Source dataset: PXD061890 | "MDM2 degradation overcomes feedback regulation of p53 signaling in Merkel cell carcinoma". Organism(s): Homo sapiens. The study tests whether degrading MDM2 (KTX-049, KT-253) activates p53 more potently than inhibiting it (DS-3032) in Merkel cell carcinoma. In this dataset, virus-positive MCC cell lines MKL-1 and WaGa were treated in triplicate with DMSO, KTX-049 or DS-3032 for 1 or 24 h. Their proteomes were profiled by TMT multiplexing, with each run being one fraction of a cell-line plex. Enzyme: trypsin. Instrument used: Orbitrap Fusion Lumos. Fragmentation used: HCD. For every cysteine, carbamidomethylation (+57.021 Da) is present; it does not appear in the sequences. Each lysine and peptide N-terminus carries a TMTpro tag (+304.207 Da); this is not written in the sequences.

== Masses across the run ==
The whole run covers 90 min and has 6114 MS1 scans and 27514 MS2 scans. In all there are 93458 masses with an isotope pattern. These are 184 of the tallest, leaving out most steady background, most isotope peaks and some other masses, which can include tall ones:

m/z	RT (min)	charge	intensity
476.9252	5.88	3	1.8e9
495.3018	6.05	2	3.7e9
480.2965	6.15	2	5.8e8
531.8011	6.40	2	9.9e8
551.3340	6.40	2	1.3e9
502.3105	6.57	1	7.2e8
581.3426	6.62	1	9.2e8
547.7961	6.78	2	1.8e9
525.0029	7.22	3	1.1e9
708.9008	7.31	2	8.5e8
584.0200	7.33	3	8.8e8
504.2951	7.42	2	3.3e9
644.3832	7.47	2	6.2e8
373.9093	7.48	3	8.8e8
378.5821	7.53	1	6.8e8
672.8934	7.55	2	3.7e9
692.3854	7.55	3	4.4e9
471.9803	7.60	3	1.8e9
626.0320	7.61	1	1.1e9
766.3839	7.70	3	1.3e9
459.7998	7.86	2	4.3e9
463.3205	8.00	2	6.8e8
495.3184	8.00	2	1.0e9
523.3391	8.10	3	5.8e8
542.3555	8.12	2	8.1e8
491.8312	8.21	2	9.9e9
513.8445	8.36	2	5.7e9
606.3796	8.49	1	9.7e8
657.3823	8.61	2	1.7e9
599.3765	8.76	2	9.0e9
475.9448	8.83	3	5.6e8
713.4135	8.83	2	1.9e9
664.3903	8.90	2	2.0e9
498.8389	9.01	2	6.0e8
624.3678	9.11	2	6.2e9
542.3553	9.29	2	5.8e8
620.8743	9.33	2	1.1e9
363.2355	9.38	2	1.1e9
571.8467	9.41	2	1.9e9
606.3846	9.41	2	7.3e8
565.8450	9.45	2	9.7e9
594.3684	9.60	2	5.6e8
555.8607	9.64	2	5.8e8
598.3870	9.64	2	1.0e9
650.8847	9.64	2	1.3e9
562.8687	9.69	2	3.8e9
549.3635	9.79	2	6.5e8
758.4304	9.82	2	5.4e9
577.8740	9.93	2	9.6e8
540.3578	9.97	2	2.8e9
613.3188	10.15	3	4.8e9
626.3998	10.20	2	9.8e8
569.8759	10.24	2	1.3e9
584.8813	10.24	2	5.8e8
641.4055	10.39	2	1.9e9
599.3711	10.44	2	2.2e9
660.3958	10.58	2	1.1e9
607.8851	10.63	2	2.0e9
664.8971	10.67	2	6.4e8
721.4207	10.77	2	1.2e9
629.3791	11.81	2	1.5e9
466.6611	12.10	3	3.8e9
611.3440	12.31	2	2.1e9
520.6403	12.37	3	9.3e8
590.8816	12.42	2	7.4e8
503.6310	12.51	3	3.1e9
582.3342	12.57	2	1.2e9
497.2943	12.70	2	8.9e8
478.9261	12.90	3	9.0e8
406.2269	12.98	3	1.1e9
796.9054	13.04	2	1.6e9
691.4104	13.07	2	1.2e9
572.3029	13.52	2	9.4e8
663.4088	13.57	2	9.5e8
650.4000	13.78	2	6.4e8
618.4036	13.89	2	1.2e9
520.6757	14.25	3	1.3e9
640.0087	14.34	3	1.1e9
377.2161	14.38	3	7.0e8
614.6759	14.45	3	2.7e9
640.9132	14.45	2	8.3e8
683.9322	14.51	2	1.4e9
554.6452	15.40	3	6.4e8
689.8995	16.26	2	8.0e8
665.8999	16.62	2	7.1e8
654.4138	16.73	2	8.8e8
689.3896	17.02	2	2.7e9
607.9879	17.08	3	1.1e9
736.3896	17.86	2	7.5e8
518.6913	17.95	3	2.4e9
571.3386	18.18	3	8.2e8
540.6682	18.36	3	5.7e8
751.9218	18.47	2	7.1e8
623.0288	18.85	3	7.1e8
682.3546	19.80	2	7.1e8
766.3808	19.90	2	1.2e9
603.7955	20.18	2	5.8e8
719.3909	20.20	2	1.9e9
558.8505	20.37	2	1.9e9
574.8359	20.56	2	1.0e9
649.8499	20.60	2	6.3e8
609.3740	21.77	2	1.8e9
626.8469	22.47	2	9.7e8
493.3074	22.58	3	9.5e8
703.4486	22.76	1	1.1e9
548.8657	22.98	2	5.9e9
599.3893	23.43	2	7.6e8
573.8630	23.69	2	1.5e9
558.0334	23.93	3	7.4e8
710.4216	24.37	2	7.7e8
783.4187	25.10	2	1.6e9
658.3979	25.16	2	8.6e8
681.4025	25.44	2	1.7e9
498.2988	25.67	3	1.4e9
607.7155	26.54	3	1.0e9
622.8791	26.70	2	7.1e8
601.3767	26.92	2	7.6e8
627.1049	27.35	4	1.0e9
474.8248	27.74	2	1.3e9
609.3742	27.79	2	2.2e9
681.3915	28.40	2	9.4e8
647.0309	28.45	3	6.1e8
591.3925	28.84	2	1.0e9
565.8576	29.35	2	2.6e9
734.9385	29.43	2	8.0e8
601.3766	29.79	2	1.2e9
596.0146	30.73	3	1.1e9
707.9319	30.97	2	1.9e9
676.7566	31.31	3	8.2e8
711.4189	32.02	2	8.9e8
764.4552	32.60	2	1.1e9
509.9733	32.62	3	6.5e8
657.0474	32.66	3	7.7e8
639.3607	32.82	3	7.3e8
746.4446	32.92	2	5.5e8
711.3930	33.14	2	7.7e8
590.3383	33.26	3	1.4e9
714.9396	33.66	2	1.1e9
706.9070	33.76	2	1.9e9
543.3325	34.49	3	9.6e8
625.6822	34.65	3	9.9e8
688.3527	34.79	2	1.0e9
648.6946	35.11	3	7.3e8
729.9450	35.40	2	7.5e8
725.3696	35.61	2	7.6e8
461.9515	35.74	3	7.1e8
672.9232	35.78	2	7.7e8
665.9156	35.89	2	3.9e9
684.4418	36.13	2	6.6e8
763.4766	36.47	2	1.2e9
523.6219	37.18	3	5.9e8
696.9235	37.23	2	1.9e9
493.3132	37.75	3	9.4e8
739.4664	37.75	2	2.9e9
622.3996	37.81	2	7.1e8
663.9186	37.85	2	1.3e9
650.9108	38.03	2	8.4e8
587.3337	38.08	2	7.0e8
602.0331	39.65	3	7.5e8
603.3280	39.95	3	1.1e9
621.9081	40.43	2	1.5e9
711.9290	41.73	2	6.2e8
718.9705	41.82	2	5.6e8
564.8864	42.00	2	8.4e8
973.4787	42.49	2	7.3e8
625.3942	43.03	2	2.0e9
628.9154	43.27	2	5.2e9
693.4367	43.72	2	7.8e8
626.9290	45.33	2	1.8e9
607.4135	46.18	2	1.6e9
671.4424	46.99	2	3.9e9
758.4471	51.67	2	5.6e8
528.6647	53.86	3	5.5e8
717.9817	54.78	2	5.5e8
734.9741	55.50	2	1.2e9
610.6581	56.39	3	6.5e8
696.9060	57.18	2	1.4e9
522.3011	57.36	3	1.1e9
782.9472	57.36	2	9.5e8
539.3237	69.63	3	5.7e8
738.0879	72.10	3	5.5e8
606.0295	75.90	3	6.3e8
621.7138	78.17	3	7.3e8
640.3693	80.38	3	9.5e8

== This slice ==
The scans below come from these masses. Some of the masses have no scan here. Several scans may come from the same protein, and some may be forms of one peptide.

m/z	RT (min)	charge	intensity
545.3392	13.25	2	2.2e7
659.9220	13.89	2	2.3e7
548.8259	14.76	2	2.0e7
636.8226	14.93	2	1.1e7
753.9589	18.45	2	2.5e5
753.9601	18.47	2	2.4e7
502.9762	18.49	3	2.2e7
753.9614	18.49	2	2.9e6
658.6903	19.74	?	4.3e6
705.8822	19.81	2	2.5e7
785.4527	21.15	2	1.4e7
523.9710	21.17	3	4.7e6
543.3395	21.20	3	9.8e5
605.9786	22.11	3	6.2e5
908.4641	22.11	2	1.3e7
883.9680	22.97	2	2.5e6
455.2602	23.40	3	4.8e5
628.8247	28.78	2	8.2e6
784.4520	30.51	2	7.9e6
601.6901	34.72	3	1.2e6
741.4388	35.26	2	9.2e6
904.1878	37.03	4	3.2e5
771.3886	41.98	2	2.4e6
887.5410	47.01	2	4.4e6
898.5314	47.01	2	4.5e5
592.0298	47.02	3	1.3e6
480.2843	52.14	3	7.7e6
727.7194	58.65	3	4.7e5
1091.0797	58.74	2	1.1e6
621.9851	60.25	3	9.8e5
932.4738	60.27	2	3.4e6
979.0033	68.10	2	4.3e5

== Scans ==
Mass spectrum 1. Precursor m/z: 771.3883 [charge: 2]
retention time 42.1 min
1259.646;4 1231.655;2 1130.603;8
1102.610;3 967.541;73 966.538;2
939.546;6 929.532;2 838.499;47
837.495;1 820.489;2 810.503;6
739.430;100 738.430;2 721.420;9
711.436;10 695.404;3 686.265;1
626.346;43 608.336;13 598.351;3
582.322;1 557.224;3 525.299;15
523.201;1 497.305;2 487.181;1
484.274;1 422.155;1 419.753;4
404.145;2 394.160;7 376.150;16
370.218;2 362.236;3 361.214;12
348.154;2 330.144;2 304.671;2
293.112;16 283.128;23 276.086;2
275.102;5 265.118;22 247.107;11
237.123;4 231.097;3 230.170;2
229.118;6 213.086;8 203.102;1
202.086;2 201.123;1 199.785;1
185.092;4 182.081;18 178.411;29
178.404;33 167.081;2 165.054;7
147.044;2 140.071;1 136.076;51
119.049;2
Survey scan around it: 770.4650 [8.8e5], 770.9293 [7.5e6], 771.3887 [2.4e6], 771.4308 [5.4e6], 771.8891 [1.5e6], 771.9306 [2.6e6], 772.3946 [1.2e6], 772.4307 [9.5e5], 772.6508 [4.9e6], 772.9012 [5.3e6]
Plausible peptides: {"GYTLVEYETY": "near certain, 99%"}
Protein: RNA-binding protein 8A (RBM8A, Q9Y5S9)
Peak identities: 136.08 is imm. Y, 182.08 is y1, 201.12 is internal VE-CO, 203.10 is internal ET-CO, 213.09 is internal ET-H2O, 229.12 is internal VE, 231.10 is internal ET, 265.12 is y2-H2O, 275.10 is internal EY-H2O, 283.13 is y2, 293.11 is internal EY, 362.24 is b1, 394.16 is y3-H2O, 404.15 is internal EYE-H2O, 422.16 is internal EYE, 497.31 is a2, 523.20 is internal EYET, 525.30 is b2, 557.22 is y4-H2O, 598.35 is a3, 608.34 is b3-H2O, 626.35 is b3, 686.27 is y5-H2O, 711.44 is a4, 721.42 is b4-H2O, 739.43 is b4, 810.50 is a5, 820.49 is b5-H2O, 838.50 is b5, 939.55 is a6, 967.54 is b6, 1102.61 is a7, 1130.60 is b7, 1231.66 is a8, 1259.65 is b8

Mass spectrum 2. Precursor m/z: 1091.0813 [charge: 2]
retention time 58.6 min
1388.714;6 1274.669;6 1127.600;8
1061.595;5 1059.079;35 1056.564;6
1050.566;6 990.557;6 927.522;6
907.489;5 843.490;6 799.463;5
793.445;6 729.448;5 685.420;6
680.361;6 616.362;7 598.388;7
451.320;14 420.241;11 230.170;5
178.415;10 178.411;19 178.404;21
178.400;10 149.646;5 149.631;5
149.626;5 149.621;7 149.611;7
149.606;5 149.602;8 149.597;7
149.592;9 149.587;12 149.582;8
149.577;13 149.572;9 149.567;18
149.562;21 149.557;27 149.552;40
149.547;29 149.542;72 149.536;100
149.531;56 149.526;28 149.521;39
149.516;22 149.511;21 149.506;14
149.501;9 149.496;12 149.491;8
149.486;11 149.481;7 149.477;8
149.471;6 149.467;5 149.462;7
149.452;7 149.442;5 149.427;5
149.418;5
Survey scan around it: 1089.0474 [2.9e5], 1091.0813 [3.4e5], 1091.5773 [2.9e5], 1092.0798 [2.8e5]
Plausible peptides: {"DM(+15.99)ILNFAEQNSFK": "very likely, 90%"}
Protein: 6-phosphofructo-2-kinase/fructose-2,6-bisphosphatase 2 (PFKFB2, O60825)
Peak identities: 420.24 is b1, 451.32 is y1, 598.39 is y2, 616.36 is b3-CH4SO, 680.36 is b3, 685.42 is y3, 729.45 is b4-CH4SO, 793.45 is b4, 799.46 is y4, 843.49 is b5-CH4SO, 907.49 is b5, 927.52 is y5, 990.56 is b6-CH4SO, 1056.56 is y6, 1059.08 is parent-CH4SO++, 1061.60 is b7-CH4SO, 1127.60 is y7, 1274.67 is y8, 1388.71 is y9

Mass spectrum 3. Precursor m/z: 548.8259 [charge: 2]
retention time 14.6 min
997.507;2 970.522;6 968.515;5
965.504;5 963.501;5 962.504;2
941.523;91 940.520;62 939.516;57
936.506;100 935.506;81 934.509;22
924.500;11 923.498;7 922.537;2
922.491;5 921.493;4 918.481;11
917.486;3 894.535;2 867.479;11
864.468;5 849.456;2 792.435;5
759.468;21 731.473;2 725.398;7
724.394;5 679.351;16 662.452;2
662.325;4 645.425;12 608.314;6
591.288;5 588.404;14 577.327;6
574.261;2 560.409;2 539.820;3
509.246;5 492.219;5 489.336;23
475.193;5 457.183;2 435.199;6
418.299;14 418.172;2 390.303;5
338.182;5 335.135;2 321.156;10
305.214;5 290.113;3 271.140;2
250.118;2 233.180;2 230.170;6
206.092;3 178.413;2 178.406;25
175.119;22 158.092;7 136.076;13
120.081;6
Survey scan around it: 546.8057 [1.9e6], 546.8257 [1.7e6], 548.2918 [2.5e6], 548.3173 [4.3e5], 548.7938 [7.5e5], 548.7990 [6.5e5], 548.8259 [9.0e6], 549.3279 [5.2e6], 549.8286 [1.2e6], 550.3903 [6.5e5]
Plausible peptides: {"LAVGNYR": "near certain, 99%"}
Protein: Mitochondrial fission 1 protein (FIS1, Q9Y3D6)
Peak identities: 136.08 is imm. Y, 158.09 is y1-NH3, 175.12 is y1, 271.14 is internal VGN, 305.21 is cleaved tag, 321.16 is y2-NH3, 335.14 is internal GNY, 338.18 is y2, 390.30 is a1, 418.30 is b1, 435.20 is y3-NH3, 489.34 is b2, 492.22 is y4-NH3, 509.25 is y4, 539.82 is parent-H2O++, 560.41 is a3, 588.40 is b3, 591.29 is y5-NH3, 608.31 is y5, 645.43 is b4, 662.33 is y6-NH3, 679.35 is y6, 731.47 is a5, 759.47 is b5, 894.54 is a6, 922.54 is b6

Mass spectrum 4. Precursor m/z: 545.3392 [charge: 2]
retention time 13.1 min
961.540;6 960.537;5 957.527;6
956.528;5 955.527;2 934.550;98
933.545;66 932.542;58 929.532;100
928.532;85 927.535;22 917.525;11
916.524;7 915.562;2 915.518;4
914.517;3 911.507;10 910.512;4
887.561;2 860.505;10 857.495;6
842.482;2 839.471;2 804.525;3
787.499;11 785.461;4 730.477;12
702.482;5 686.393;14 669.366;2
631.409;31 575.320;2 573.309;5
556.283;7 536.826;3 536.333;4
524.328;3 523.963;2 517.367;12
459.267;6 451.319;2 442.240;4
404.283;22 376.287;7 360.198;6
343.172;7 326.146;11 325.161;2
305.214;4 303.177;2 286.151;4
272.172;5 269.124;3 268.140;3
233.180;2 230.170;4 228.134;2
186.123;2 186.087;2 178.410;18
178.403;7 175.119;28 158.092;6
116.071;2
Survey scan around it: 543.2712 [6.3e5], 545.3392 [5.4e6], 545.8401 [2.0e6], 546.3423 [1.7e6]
Plausible peptides: {"VINVGQR": "near certain, 99%"}
Protein: 6-phosphofructo-2-kinase/fructose-2,6-bisphosphatase 2 (PFKFB2, O60825)
Peak identities: 158.09 is y1-NH3, 175.12 is y1, 286.15 is y2-NH3, 303.18 is y2, 305.21 is cleaved tag, 343.17 is y3-NH3, 360.20 is y3, 376.29 is a1, 404.28 is b1, 442.24 is y4-NH3, 459.27 is y4, 517.37 is b2, 536.33 is parent-H2O++, 536.83 is parent-NH3++, 556.28 is y5-NH3, 573.31 is y5, 631.41 is b3, 669.37 is y6-NH3, 686.39 is y6, 702.48 is a4, 730.48 is b4, 787.50 is b5, 887.56 is a6, 915.56 is b6

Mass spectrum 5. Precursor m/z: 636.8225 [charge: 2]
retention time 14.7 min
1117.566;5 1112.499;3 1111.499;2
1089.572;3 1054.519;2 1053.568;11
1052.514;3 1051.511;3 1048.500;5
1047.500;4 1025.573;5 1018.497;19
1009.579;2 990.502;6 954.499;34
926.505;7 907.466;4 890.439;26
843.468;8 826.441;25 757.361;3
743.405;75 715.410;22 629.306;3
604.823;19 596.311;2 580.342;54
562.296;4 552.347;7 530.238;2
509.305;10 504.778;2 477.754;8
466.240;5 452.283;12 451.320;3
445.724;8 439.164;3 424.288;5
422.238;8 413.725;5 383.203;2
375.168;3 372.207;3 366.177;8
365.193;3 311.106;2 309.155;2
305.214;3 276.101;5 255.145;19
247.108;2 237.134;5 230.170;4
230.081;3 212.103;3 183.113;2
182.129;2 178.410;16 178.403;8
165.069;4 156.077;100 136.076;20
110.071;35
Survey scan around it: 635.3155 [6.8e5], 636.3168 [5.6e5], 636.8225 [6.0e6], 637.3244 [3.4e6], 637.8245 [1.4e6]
Plausible peptides: {"FGAYM(+15.99)QVH": "near certain, 99%"}
Protein: D-aminoacyl-tRNA deacylase 1 (DTD1, Q8TEA8)
Peak identities: 110.07 is imm. H, 136.08 is imm. Y, 156.08 is y1, 237.13 is y2-H2O, 255.15 is y2, 276.10 is internal M(+15.99)Q, 305.21 is cleaved tag, 311.11 is internal YM(+15.99), 365.19 is y3-H2O, 366.18 is y3-NH3, 375.17 is internal M(+15.99)QV, 383.20 is y3, 424.29 is a1, 439.16 is internal YM(+15.99)Q, 452.28 is b1, 466.24 is y4-CH4SO, 509.31 is b2, 530.24 is y4, 552.35 is a3, 580.34 is b3, 604.82 is parent-CH4SO++, 629.31 is y5-CH4SO, 715.41 is a4, 743.41 is b4, 757.36 is y7-CH4SO, 826.44 is b5-CH4SO, 890.44 is b5, 954.50 is b6-CH4SO, 990.50 is a6, 1018.50 is b6, 1053.57 is b7-CH4SO, 1089.57 is a7, 1117.57 is b7

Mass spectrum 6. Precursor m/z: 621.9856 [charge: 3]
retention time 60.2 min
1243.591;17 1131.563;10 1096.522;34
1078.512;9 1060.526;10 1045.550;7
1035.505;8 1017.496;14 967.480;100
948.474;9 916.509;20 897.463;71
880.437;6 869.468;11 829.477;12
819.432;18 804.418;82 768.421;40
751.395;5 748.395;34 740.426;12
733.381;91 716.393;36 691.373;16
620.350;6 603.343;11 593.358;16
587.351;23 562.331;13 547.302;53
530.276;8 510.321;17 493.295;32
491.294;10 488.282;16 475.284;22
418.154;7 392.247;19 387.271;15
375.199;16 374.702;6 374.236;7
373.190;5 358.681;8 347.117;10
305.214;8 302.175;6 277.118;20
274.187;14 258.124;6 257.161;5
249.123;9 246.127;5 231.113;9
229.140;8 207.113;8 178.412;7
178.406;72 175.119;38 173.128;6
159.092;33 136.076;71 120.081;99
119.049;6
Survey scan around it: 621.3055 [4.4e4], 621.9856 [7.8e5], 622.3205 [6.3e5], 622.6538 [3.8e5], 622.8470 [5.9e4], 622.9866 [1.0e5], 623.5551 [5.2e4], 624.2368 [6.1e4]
Plausible peptides: {"STQFEYAWCLVR": "near certain, 99%"}
Protein: Mitochondrial fission 1 protein (FIS1, Q9Y3D6)
Peak identities: 120.08 is imm. F, 136.08 is imm. Y, 159.09 is imm. W, 175.12 is y1, 249.12 is internal FE-CO, 257.16 is y2-NH3, 258.12 is internal AW, 274.19 is y2, 277.12 is internal FE, 305.21 is cleaved tag, 347.12 is internal WC, 358.68 is y5-NH3++, 373.19 is internal CLV, 387.27 is y3, 392.25 is b1, 418.15 is internal AWC, 475.28 is b2-H2O, 493.30 is b2, 530.28 is y4-NH3, 547.30 is y4, 593.36 is a3, 603.34 is b3-H2O, 733.38 is y5, 740.43 is a4, 751.40 is b4-NH3, 768.42 is b4, 804.42 is y6, 869.47 is a5, 880.44 is b5-NH3, 897.46 is b5, 967.48 is y7, 1060.53 is b6, 1078.51 is y8-H2O, 1096.52 is y8, 1131.56 is b7, 1243.59 is y9
Further peaks fit a co-eluting peptide: WAEGAESLEVLAER (3+), giving 375.20 is y3, 488.28 is y4, 562.33 is b2, 587.35 is y5, 691.37 is b3, 716.39 is y6, 748.40 is b4, 819.43 is b5, 829.48 is y7, 916.51 is y8, 948.47 is b6, 1035.51 is b7, 1045.55 is y9

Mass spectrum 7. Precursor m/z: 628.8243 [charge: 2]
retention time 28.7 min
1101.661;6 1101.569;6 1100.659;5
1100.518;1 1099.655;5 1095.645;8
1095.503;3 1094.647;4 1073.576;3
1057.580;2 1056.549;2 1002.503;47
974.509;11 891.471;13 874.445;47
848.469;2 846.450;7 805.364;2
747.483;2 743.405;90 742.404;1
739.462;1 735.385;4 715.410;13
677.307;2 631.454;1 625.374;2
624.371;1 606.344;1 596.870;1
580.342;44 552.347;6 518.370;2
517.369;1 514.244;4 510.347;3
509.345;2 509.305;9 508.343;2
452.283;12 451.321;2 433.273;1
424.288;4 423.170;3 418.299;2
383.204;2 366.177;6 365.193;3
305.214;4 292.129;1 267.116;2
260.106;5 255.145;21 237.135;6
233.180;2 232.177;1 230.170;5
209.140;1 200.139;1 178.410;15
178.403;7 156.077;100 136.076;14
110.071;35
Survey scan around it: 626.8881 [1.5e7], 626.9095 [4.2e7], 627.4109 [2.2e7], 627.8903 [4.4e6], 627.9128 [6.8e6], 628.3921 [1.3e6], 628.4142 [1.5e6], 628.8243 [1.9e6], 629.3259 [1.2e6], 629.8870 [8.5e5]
Against scan 5, the neutral mass is about 16.00 Da lighter. Shared peaks include scan 5's b1, b2, b3, b4, y1, y2 and y3. Moved by the same mass: that scan's b5 to 874.45, b6 to 1002.50, b7 to 1101.57, y4 to 514.24.
Plausible peptides: {"FGAYMQVH": "near certain, 99%"}
Protein: D-aminoacyl-tRNA deacylase 1 (DTD1, Q8TEA8)
Peak identities: 110.07 is imm. H, 136.08 is imm. Y, 156.08 is y1, 237.14 is y2-H2O, 255.15 is y2, 260.11 is internal MQ, 292.13 is internal GAY, 305.21 is cleaved tag, 365.19 is y3-H2O, 366.18 is y3-NH3, 383.20 is y3, 423.17 is internal YMQ, 424.29 is a1, 452.28 is b1, 509.31 is b2, 514.24 is y4, 552.35 is a3, 580.34 is b3, 677.31 is y5, 715.41 is a4, 743.41 is b4, 805.36 is y7, 846.45 is a5, 874.45 is b5, 974.51 is a6, 1002.50 is b6, 1073.58 is a7, 1101.57 is b7

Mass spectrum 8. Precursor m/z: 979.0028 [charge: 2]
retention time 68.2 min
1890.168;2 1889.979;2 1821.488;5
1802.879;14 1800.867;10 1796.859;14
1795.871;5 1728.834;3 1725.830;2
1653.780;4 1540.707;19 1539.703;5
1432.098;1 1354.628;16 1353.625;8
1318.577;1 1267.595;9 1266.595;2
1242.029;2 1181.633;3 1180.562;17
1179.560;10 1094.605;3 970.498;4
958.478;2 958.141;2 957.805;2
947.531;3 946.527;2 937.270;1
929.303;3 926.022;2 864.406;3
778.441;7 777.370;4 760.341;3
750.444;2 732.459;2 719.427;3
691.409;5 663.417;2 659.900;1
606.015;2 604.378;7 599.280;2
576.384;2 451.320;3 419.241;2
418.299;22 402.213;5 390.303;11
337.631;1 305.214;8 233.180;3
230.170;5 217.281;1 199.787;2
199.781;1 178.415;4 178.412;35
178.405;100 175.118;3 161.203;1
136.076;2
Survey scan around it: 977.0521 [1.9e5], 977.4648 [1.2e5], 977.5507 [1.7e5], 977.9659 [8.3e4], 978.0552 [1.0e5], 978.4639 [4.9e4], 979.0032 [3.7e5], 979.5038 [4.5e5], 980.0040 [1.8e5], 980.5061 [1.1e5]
Plausible peptides: {"LWSSPAFSPTCPFR": "near certain, 99%"}
Protein: C-myc promoter-binding protein (DENND4A, Q7Z401)
Peak identities: 175.12 is y1, 305.21 is cleaved tag, 390.30 is a1, 402.21 is y3-NH3, 418.30 is b1, 419.24 is y3, 576.38 is a2, 604.38 is b2, 663.42 is a3, 691.41 is b3, 750.44 is a4, 760.34 is y6-NH3, 777.37 is y6, 778.44 is b4, 864.41 is y7, 946.53 is b6, 947.53 is b6 isotope, 1179.56 is y10, 1266.60 is y11, 1353.63 is y12, 1539.70 is y13

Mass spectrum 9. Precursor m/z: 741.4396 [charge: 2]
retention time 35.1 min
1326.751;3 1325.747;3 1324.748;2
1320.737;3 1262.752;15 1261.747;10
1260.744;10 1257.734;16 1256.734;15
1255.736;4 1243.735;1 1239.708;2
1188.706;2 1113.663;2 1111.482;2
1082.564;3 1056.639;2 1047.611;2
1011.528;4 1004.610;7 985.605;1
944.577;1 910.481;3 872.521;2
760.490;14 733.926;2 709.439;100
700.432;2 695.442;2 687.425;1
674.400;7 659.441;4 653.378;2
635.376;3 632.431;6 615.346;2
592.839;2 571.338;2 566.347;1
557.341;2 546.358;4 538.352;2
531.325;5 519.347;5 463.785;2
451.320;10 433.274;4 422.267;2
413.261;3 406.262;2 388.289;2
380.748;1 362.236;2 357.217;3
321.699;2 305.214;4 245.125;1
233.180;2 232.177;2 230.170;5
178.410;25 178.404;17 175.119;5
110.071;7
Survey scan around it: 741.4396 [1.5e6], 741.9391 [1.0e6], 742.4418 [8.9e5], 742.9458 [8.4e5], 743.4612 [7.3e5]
Plausible peptides: {"GAILTTM(+15.99)LVSR": "very likely, 90%"}
Protein: Calcium/calmodulin-dependent protein kinase type II subunit gamma (CAMK2G, Q13555)
Peak identities: 175.12 is y1, 245.13 is y2-NH3, 305.21 is cleaved tag, 362.24 is b1, 433.27 is b2, 546.36 is b3, 557.34 is y5-CH4SO, 659.44 is b4, 709.44 is parent-CH4SO++, 760.49 is b5, 872.52 is y8-CH4SO, 944.58 is b7-CH4SO, 985.61 is y9-CH4SO, 1056.64 is y10-CH4SO

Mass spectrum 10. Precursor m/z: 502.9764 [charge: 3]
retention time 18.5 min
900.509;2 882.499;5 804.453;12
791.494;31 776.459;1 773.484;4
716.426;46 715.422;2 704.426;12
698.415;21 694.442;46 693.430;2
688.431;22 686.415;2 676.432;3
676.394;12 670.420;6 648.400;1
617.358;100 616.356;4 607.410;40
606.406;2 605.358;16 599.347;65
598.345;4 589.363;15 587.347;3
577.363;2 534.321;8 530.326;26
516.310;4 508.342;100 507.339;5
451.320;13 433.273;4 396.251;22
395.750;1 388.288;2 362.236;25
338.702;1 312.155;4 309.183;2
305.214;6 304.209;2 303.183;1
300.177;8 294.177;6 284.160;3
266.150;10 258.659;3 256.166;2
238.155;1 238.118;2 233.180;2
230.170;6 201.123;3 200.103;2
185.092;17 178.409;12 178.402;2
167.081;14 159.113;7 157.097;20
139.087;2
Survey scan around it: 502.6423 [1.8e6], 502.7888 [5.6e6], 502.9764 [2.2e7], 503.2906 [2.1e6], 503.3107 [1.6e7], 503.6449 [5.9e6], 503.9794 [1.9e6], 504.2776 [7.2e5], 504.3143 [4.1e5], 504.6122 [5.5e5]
Plausible peptides: {"GPASVPSVGK": "near certain, 99%"}
Protein: Treacle protein (TCOF1, Q13428)
Peak identities: 157.10 is internal VG, 167.08 is internal PS-H2O, 185.09 is internal PS, 266.15 is internal SVP-H2O, 284.16 is internal SVP, 304.21 is y3++, 305.21 is cleaved tag, 362.24 is b1, 396.25 is y5++, 451.32 is y1, 508.34 is y2, 516.31 is y8-NH3++, 530.33 is b3, 589.36 is a4, 599.35 is b4-H2O, 607.41 is y3, 617.36 is b4, 676.43 is y4-H2O, 688.43 is a5, 694.44 is y4, 698.42 is b5-H2O, 716.43 is b5, 773.48 is y5-H2O, 791.49 is y5, 882.50 is b7-H2O, 900.51 is b7

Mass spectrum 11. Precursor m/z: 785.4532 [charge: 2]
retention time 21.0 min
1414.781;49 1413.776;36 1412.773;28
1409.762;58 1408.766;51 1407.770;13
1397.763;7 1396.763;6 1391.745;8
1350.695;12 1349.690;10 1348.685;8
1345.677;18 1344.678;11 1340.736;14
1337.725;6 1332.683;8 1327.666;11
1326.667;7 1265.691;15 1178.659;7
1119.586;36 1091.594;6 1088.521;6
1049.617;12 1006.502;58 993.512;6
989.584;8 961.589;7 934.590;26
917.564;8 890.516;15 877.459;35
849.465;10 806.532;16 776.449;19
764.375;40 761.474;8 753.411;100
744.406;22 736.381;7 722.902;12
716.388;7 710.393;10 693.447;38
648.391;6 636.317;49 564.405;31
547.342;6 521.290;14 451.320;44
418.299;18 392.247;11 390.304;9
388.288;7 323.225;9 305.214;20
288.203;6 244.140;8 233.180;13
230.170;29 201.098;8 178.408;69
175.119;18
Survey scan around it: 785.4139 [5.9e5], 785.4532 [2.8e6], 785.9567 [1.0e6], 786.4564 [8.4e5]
Plausible peptides: {"SEDQIELK": "near certain, 99%"}
Protein: Regulation of nuclear pre-mRNA domain-containing protein 2 (RPRD2, Q5VT52)
Peak identities: 305.21 is cleaved tag, 392.25 is b1, 451.32 is y1, 521.29 is b2, 564.41 is y2, 636.32 is b3, 693.45 is y3, 736.38 is a4, 764.38 is b4, 776.45 is parent-H2O++, 806.53 is y4, 849.47 is a5, 877.46 is b5, 917.56 is y5-NH3, 934.59 is y5, 1006.50 is b6, 1049.62 is y6, 1091.59 is a7, 1119.59 is b7, 1178.66 is y7

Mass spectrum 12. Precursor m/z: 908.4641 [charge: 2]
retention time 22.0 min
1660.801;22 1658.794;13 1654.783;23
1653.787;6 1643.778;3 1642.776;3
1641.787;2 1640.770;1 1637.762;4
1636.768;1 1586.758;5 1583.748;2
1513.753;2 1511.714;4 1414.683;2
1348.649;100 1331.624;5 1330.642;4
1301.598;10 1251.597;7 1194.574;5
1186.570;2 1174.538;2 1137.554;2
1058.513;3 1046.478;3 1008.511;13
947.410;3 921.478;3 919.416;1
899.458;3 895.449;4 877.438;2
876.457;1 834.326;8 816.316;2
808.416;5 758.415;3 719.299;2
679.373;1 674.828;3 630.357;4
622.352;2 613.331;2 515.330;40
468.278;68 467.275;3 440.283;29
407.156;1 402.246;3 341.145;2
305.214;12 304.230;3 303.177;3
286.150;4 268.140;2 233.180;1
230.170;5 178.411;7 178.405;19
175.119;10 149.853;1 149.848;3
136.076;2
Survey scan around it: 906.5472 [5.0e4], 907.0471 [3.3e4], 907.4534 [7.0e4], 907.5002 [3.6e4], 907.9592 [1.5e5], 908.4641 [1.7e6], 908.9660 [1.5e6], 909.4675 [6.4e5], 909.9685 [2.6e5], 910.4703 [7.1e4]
Plausible peptides: {"YPGGESYQDLVQR": "near certain, 99%"}
Protein: 6-phosphofructo-2-kinase/fructose-2,6-bisphosphatase 2 (PFKFB2, O60825)
Peak identities: 136.08 is imm. Y, 175.12 is y1, 286.15 is y2-NH3, 303.18 is y2, 305.21 is cleaved tag, 341.15 is internal PGGE, 402.25 is y3, 407.16 is internal YQD, 440.28 is a1, 468.28 is b1, 515.33 is y4, 613.33 is y5-NH3, 622.35 is b3, 630.36 is y5, 674.83 is y12++, 679.37 is b4, 758.42 is y6, 808.42 is b5, 877.44 is b6-H2O, 895.45 is b6, 899.46 is parent-H2O++, 921.48 is y7, 1008.51 is y8, 1058.51 is b7, 1137.55 is y9, 1186.57 is b8, 1194.57 is y10, 1251.60 is y11, 1301.60 is b9, 1330.64 is y12-H2O, 1331.62 is y12-NH3, 1348.65 is y12, 1414.68 is b10, 1513.75 is b11

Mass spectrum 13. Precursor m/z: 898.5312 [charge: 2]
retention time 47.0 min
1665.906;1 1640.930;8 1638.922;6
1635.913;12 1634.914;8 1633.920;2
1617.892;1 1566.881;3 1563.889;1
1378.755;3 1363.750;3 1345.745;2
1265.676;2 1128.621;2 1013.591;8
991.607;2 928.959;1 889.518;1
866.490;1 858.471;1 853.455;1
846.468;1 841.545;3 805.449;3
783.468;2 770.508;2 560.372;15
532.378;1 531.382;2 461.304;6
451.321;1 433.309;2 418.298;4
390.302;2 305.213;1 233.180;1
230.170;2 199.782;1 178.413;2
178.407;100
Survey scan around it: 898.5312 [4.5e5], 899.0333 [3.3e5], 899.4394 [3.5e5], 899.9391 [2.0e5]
Plausible peptides: {"LLHDLQIGEK with a sodium ion in place of a proton (+21.982 Da); the site is not settled": "toss-up, 40%"}
Protein: RNA-binding protein 25 (RBM25, P49756), if the peptide is right
Peak identities: 305.21 is cleaved tag, 390.30 is a1, 418.30 is b1, 433.31 is y1-H2O, 451.32 is y1, 531.38 is b2, 783.47 is b4, 889.52 is parent-H2O++, 1013.59 is y6, 1128.62 is y7, 1265.68 is y8, 1345.75 is b9, 1378.76 is y9

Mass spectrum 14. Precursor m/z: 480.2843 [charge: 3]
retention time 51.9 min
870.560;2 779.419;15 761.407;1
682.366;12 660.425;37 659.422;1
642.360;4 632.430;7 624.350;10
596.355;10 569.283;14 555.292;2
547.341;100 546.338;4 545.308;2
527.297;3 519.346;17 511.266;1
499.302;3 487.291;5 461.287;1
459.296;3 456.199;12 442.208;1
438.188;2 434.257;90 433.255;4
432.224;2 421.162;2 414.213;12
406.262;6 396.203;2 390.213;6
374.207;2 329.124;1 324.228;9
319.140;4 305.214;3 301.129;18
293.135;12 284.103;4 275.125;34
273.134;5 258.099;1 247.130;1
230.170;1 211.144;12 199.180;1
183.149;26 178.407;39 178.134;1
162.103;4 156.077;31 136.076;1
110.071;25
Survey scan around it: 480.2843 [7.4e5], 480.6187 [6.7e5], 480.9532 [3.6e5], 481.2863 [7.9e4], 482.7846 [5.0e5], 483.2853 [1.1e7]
Plausible peptides: {"ELLPLIYHH": "near certain, 99%"}
Protein: Treacle protein (TCOF1, Q13428)
Peak identities: 110.07 is imm. H, 136.08 is imm. Y, 156.08 is y1, 183.15 is internal LP-CO, 211.14 is internal LP, 273.13 is internal YH-CO, 275.13 is y2-H2O, 293.14 is y2, 301.13 is internal YH, 305.21 is cleaved tag, 324.23 is internal LLP, 390.21 is y6++, 406.26 is a1, 414.21 is internal IYH, 434.26 is b1, 438.19 is y3-H2O, 456.20 is y3, 487.29 is internal PLIY, 519.35 is a2, 527.30 is internal LIYH, 547.34 is b2, 569.28 is y4, 624.35 is internal PLIYH, 632.43 is a3, 660.43 is b3, 682.37 is y5, 779.42 is y6, 870.56 is b5

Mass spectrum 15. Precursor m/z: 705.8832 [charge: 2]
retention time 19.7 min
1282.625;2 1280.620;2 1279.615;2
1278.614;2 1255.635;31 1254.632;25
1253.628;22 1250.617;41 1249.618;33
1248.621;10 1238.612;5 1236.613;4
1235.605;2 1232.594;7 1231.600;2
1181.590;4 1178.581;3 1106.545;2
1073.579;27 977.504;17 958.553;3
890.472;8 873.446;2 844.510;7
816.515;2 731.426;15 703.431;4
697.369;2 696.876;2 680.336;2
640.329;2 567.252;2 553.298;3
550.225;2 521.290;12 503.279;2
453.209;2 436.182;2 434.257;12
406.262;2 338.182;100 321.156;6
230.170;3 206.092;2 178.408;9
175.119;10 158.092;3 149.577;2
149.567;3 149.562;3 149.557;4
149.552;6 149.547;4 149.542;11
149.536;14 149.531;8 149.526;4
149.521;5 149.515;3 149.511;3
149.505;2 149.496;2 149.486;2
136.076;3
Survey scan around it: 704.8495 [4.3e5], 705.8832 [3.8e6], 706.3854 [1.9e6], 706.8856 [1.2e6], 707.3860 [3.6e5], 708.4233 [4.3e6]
Plausible peptides: {"ESPLLNDYR": "near certain, 99%"}
Protein: Retrotransposon Gag-like protein 8A (RTL8A, Q9BWD3) (or a close relative)
Peak identities: 136.08 is imm. Y, 158.09 is y1-NH3, 175.12 is y1, 321.16 is y2-NH3, 338.18 is y2, 406.26 is a1, 434.26 is b1, 436.18 is y3-NH3, 453.21 is y3, 503.28 is b2-H2O, 521.29 is b2, 550.23 is y4-NH3, 553.30 is internal PLLND, 567.25 is y4, 680.34 is y5, 696.88 is parent-H2O++, 697.37 is parent-NH3++, 703.43 is a4, 731.43 is b4, 816.52 is a5, 844.51 is b5, 873.45 is y7-NH3, 890.47 is y7, 958.55 is b6, 977.50 is y8, 1073.58 is b7

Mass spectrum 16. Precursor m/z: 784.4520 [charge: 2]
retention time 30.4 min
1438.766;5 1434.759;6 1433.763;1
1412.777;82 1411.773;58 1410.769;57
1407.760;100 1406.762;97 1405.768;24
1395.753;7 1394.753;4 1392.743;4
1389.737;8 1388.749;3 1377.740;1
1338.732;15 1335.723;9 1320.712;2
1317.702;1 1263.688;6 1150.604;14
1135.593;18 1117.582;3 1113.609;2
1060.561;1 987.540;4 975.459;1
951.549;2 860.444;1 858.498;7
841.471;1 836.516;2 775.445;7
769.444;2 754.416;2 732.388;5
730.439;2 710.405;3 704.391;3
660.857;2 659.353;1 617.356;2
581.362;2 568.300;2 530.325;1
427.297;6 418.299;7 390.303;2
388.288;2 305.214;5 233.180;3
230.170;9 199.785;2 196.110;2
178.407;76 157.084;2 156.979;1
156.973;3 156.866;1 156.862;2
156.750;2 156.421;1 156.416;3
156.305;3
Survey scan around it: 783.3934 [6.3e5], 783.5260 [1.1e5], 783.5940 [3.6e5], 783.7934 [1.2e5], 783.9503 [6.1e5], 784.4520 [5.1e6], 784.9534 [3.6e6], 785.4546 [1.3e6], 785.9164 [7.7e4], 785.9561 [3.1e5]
Plausible peptides: no confident match

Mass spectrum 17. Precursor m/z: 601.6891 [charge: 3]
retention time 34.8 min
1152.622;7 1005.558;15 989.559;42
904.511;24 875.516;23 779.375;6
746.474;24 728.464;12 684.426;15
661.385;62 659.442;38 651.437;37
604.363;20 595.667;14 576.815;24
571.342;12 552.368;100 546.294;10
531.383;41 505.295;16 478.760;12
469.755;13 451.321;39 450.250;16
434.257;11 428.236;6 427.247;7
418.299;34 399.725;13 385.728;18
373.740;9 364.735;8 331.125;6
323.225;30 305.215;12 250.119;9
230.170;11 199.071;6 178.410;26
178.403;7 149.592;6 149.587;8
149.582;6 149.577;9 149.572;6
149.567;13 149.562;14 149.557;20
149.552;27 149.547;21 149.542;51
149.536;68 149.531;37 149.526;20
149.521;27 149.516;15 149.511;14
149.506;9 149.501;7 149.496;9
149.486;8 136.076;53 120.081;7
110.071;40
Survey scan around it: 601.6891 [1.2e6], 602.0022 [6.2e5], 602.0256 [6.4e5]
Plausible peptides: {"LLQSENYVTK": "near certain, 99%"}
Protein: Calcium-binding protein 39-like (CAB39L, Q9H9S4)
Peak identities: 136.08 is imm. Y, 305.22 is cleaved tag, 331.13 is internal SEN, 418.30 is b1, 451.32 is y1, 531.38 is b2, 552.37 is y2, 651.44 is y3, 659.44 is b3, 728.46 is b4-H2O, 746.47 is b4, 875.52 is b5, 989.56 is b6, 1152.62 is b7

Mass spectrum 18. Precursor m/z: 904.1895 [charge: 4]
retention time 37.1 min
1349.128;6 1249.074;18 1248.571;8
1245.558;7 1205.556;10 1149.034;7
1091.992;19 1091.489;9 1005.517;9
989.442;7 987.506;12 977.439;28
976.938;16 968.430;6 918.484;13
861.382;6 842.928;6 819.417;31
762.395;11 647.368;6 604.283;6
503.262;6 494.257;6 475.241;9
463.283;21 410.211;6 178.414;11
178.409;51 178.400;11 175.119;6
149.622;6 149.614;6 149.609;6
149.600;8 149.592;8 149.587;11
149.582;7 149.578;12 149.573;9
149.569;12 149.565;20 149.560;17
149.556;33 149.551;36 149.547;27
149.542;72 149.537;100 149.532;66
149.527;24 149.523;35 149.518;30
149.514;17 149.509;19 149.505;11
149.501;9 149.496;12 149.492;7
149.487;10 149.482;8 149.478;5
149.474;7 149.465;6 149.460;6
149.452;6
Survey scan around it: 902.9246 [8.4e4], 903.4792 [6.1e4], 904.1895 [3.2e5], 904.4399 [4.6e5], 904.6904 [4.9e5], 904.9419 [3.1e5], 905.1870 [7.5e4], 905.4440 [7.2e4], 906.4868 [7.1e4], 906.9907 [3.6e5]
Plausible peptides: {"GTPSDGVSLSNLTQPSLTATDQQQQEEHYR with a sodium ion in place of a proton (+21.982 Da) (unlocalised)": "very likely, 90%"}
Protein: Regulation of nuclear pre-mRNA domain-containing protein 2 (RPRD2, Q5VT52)
Peak identities: 175.12 is y1, 463.28 is b2, 475.24 is y3, 604.28 is y4, 647.37 is b4, 762.40 is b5, 819.42 is b6, 861.38 is y6, 918.48 is b7, 968.43 is y16-NH3++, 976.94 is y16++, 977.44 is y16++ isotope, 987.51 is b8-H2O, 989.44 is y7, 1005.52 is b8, 1091.49 is y18++, 1091.99 is y18++ isotope, 1245.56 is y9, 1248.57 is y21++, 1249.07 is y21++ isotope

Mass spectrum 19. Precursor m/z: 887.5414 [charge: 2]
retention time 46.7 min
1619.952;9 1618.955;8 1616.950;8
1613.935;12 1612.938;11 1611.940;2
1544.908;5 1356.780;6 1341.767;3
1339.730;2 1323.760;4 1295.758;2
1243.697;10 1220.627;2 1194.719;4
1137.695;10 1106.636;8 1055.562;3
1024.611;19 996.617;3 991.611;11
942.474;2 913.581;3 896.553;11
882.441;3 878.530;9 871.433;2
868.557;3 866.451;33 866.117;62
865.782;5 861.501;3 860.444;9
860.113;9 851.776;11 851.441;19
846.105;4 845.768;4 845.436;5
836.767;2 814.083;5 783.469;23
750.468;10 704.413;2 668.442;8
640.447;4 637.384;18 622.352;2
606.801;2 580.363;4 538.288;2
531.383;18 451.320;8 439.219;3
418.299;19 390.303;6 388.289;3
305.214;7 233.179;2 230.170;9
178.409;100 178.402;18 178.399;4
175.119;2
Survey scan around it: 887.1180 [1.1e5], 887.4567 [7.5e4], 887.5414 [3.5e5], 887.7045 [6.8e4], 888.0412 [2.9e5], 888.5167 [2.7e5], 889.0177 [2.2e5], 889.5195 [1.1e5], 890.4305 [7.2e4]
Plausible peptides: {"LLHDLQIGEK": "near certain, 99%"}
Protein: RNA-binding protein 25 (RBM25, P49756)
Peak identities: 305.21 is cleaved tag, 390.30 is a1, 418.30 is b1, 451.32 is y1, 531.38 is b2, 580.36 is y2, 622.35 is y8++, 637.38 is y3, 640.45 is a3, 668.44 is b3, 750.47 is y4, 783.47 is b4, 861.50 is y5-NH3, 868.56 is a5, 878.53 is y5, 896.55 is b5, 991.61 is y6, 996.62 is a6, 1024.61 is b6, 1106.64 is y7, 1137.70 is b7, 1194.72 is b8, 1243.70 is y8, 1295.76 is a9, 1323.76 is b9, 1356.78 is y9

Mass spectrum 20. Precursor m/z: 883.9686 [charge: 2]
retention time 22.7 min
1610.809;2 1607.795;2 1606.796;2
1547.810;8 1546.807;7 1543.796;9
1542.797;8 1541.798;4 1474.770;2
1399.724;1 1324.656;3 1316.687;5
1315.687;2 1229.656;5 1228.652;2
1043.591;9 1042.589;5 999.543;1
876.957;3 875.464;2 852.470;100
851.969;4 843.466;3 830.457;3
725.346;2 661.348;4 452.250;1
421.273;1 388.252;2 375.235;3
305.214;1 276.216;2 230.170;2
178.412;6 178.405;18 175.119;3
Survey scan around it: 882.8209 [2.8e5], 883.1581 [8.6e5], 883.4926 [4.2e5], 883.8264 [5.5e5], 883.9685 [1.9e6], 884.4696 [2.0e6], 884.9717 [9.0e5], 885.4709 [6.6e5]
Plausible peptides: {"M(+15.99)SGEPIQTVESIR": "very likely, 90%"}
Protein: Regulation of nuclear pre-mRNA domain-containing protein 2 (RPRD2, Q5VT52)
Peak identities: 175.12 is y1, 305.21 is cleaved tag, 375.24 is y3, 452.25 is b1, 661.35 is b4-CH4SO, 725.35 is b4, 851.97 is parent-CH4SO++, 999.54 is b7-CH4SO, 1042.59 is y9, 1228.65 is y11, 1315.69 is y12

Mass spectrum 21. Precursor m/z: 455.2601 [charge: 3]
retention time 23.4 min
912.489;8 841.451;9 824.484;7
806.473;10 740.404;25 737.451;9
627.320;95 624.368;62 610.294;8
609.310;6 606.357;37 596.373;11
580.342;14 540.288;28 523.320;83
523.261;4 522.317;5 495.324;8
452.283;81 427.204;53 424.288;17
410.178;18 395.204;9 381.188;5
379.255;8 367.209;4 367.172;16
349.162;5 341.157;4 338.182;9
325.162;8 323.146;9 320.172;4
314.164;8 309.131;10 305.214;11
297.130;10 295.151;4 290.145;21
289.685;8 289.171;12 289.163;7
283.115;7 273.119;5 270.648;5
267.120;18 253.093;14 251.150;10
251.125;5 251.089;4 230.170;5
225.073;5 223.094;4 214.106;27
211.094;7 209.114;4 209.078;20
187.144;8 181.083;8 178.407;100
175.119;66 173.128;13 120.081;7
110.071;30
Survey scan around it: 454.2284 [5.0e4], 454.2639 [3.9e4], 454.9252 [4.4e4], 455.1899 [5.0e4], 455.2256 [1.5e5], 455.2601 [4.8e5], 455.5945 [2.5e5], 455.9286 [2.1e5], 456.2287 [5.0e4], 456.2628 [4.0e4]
Plausible peptides: {"FATLSLHDR": "near certain, 99%"}
Protein: WD repeat-containing protein 20 (WDR20, Q8TBZ3)
Peak identities: 110.07 is imm. H, 120.08 is imm. F, 175.12 is y1, 214.11 is y3++, 251.15 is internal LH, 253.09 is internal HD, 270.65 is y4++, 273.12 is y2-NH3, 290.15 is y2, 305.21 is cleaved tag, 314.16 is y5++, 320.17 is internal SLH-H2O, 338.18 is internal SLH, 410.18 is y3-NH3, 424.29 is a1, 427.20 is y3, 452.28 is b1, 495.32 is a2, 523.26 is y4-NH3, 523.32 is b2, 540.29 is y4, 596.37 is a3, 606.36 is b3-H2O, 609.31 is y5-H2O, 610.29 is y5-NH3, 624.37 is b3, 627.32 is y5, 737.45 is b4, 740.40 is y6, 806.47 is b5-H2O, 824.48 is b5, 841.45 is y7, 912.49 is y8

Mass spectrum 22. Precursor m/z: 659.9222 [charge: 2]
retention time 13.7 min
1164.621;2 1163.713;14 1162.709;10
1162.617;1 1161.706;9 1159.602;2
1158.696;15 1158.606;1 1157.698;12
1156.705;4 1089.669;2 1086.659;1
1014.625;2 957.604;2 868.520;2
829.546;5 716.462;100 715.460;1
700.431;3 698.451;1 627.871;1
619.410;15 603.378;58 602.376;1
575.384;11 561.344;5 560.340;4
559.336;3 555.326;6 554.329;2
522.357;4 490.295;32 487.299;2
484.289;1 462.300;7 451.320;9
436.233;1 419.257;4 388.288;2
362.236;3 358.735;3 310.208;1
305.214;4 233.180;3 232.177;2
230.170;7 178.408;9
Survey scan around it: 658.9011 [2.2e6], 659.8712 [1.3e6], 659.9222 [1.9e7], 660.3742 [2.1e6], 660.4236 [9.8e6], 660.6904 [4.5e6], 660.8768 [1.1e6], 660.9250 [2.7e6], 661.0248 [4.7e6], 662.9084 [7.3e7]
Plausible peptides: {"GGALPPAK": "near certain, 99%"}
Protein: Treacle protein (TCOF1, Q13428)
Peak identities: 305.21 is cleaved tag, 358.74 is y4++, 362.24 is b1, 419.26 is b2, 451.32 is y1, 462.30 is a3, 490.30 is b3, 522.36 is y2, 575.38 is a4, 603.38 is b4, 619.41 is y3, 698.45 is y4-H2O, 700.43 is b5, 716.46 is y4, 829.55 is y5, 868.52 is b7, 957.60 is y7

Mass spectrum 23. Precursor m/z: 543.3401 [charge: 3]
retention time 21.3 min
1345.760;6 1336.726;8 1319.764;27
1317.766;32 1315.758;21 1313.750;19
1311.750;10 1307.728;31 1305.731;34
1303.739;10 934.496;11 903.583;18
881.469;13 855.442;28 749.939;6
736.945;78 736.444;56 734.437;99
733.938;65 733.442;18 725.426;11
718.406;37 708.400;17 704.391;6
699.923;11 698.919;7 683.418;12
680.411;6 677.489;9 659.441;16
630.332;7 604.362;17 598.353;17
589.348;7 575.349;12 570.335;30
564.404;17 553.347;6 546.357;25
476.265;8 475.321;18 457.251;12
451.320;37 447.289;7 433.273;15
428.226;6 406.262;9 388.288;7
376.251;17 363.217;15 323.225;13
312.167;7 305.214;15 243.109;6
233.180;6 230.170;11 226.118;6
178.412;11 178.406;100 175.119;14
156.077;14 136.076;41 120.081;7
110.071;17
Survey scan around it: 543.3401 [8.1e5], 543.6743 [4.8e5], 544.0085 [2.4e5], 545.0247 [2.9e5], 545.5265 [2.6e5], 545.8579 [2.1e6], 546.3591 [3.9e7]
Plausible peptides: {"TYRPELIK": "near certain, 99%"}
Protein: D-aminoacyl-tRNA deacylase 1 (DTD1, Q8TEA8)
Peak identities: 136.08 is imm. Y, 305.21 is cleaved tag, 363.22 is b3++, 406.26 is b1, 451.32 is y1, 476.27 is b5++, 564.40 is y2, 589.35 is b7++, 677.49 is y3, 708.40 is b3-NH3, 725.43 is b3, 903.58 is y5, 934.50 is b5-NH3

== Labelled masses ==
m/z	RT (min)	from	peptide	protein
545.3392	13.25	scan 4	VINVGQR	PFKFB2
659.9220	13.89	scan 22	GGALPPAK	TCOF1
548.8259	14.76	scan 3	LAVGNYR	FIS1
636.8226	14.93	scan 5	FGAYM(+15.99)QVH	DTD1
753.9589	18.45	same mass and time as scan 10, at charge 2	GPASVPSVGK	TCOF1
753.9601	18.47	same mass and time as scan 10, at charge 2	GPASVPSVGK	TCOF1
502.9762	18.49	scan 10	GPASVPSVGK	TCOF1
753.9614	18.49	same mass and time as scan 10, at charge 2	GPASVPSVGK	TCOF1
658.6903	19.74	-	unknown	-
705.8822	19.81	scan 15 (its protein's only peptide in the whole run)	ESPLLNDYR	RTL8A (or a close relative) (rests on one peptide)
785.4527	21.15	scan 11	SEDQIELK	RPRD2
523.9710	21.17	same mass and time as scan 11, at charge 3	SEDQIELK	RPRD2
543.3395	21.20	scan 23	TYRPELIK	DTD1
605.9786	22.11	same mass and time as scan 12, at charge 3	YPGGESYQDLVQR	PFKFB2
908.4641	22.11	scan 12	YPGGESYQDLVQR	PFKFB2
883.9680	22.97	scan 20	M(+15.99)SGEPIQTVESIR	RPRD2
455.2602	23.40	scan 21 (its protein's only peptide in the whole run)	FATLSLHDR	WDR20 (rests on one peptide)
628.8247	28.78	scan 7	FGAYMQVH	DTD1
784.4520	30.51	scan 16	unknown	-
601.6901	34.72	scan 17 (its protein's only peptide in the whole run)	LLQSENYVTK	CAB39L (rests on one peptide)
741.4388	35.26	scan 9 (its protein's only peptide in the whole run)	GAILTTM(+15.99)LVSR	CAMK2G (rests on one peptide)
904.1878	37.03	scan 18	GTPSDGVSLSNLTQPSLTATDQQQQEEHYR with a sodium ion in place of a proton (+21.982 Da) (unlocalised)	RPRD2
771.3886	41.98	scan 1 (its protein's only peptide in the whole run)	GYTLVEYETY	RBM8A (rests on one peptide)
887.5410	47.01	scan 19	LLHDLQIGEK	RBM25
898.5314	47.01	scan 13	LLHDLQIGEK plus a sodium ion in place of a proton (+21.982 Da), site not determined (only a guess)	RBM25, if the peptide is right
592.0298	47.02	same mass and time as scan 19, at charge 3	LLHDLQIGEK	RBM25
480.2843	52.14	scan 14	ELLPLIYHH	TCOF1
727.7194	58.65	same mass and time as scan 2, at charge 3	DM(+15.99)ILNFAEQNSFK	PFKFB2
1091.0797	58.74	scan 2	DM(+15.99)ILNFAEQNSFK	PFKFB2
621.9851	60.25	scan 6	STQFEYAWCLVR	FIS1
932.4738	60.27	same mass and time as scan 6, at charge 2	STQFEYAWCLVR	FIS1
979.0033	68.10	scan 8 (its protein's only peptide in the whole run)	LWSSPAFSPTCPFR	DENND4A (rests on one peptide)

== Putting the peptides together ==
- Scans 2, 4 and 12: 3 peptides of 6-phosphofructo-2-kinase/fructose-2,6-bisphosphatase 2 (PFKFB2, O60825). These scans cover residues 138-150, 218-224 and 360-372 of its 505 residues.
- Scans 3 and 6: 2 peptides of Mitochondrial fission 1 protein (FIS1, Q9Y3D6). These scans cover residues 33-44 and 77-83 of its 152 residues.
- Scans 5, 7 and 23: 2 peptides of D-aminoacyl-tRNA deacylase 1 (DTD1, Q8TEA8). These scans cover residues 116-123 and 127-134 of its 209 residues.
- Scans 10, 14 and 22: 3 peptides of Treacle protein (TCOF1, Q13428). These scans cover residues 9-17, 254-261 and 843-852 of its 1488 residues.
- Scans 11, 18 and 20: 3 peptides of Regulation of nuclear pre-mRNA domain-containing protein 2 (RPRD2, Q5VT52). These scans cover residues 203-210, 1033-1062 and 1098-1110 of its 1461 residues.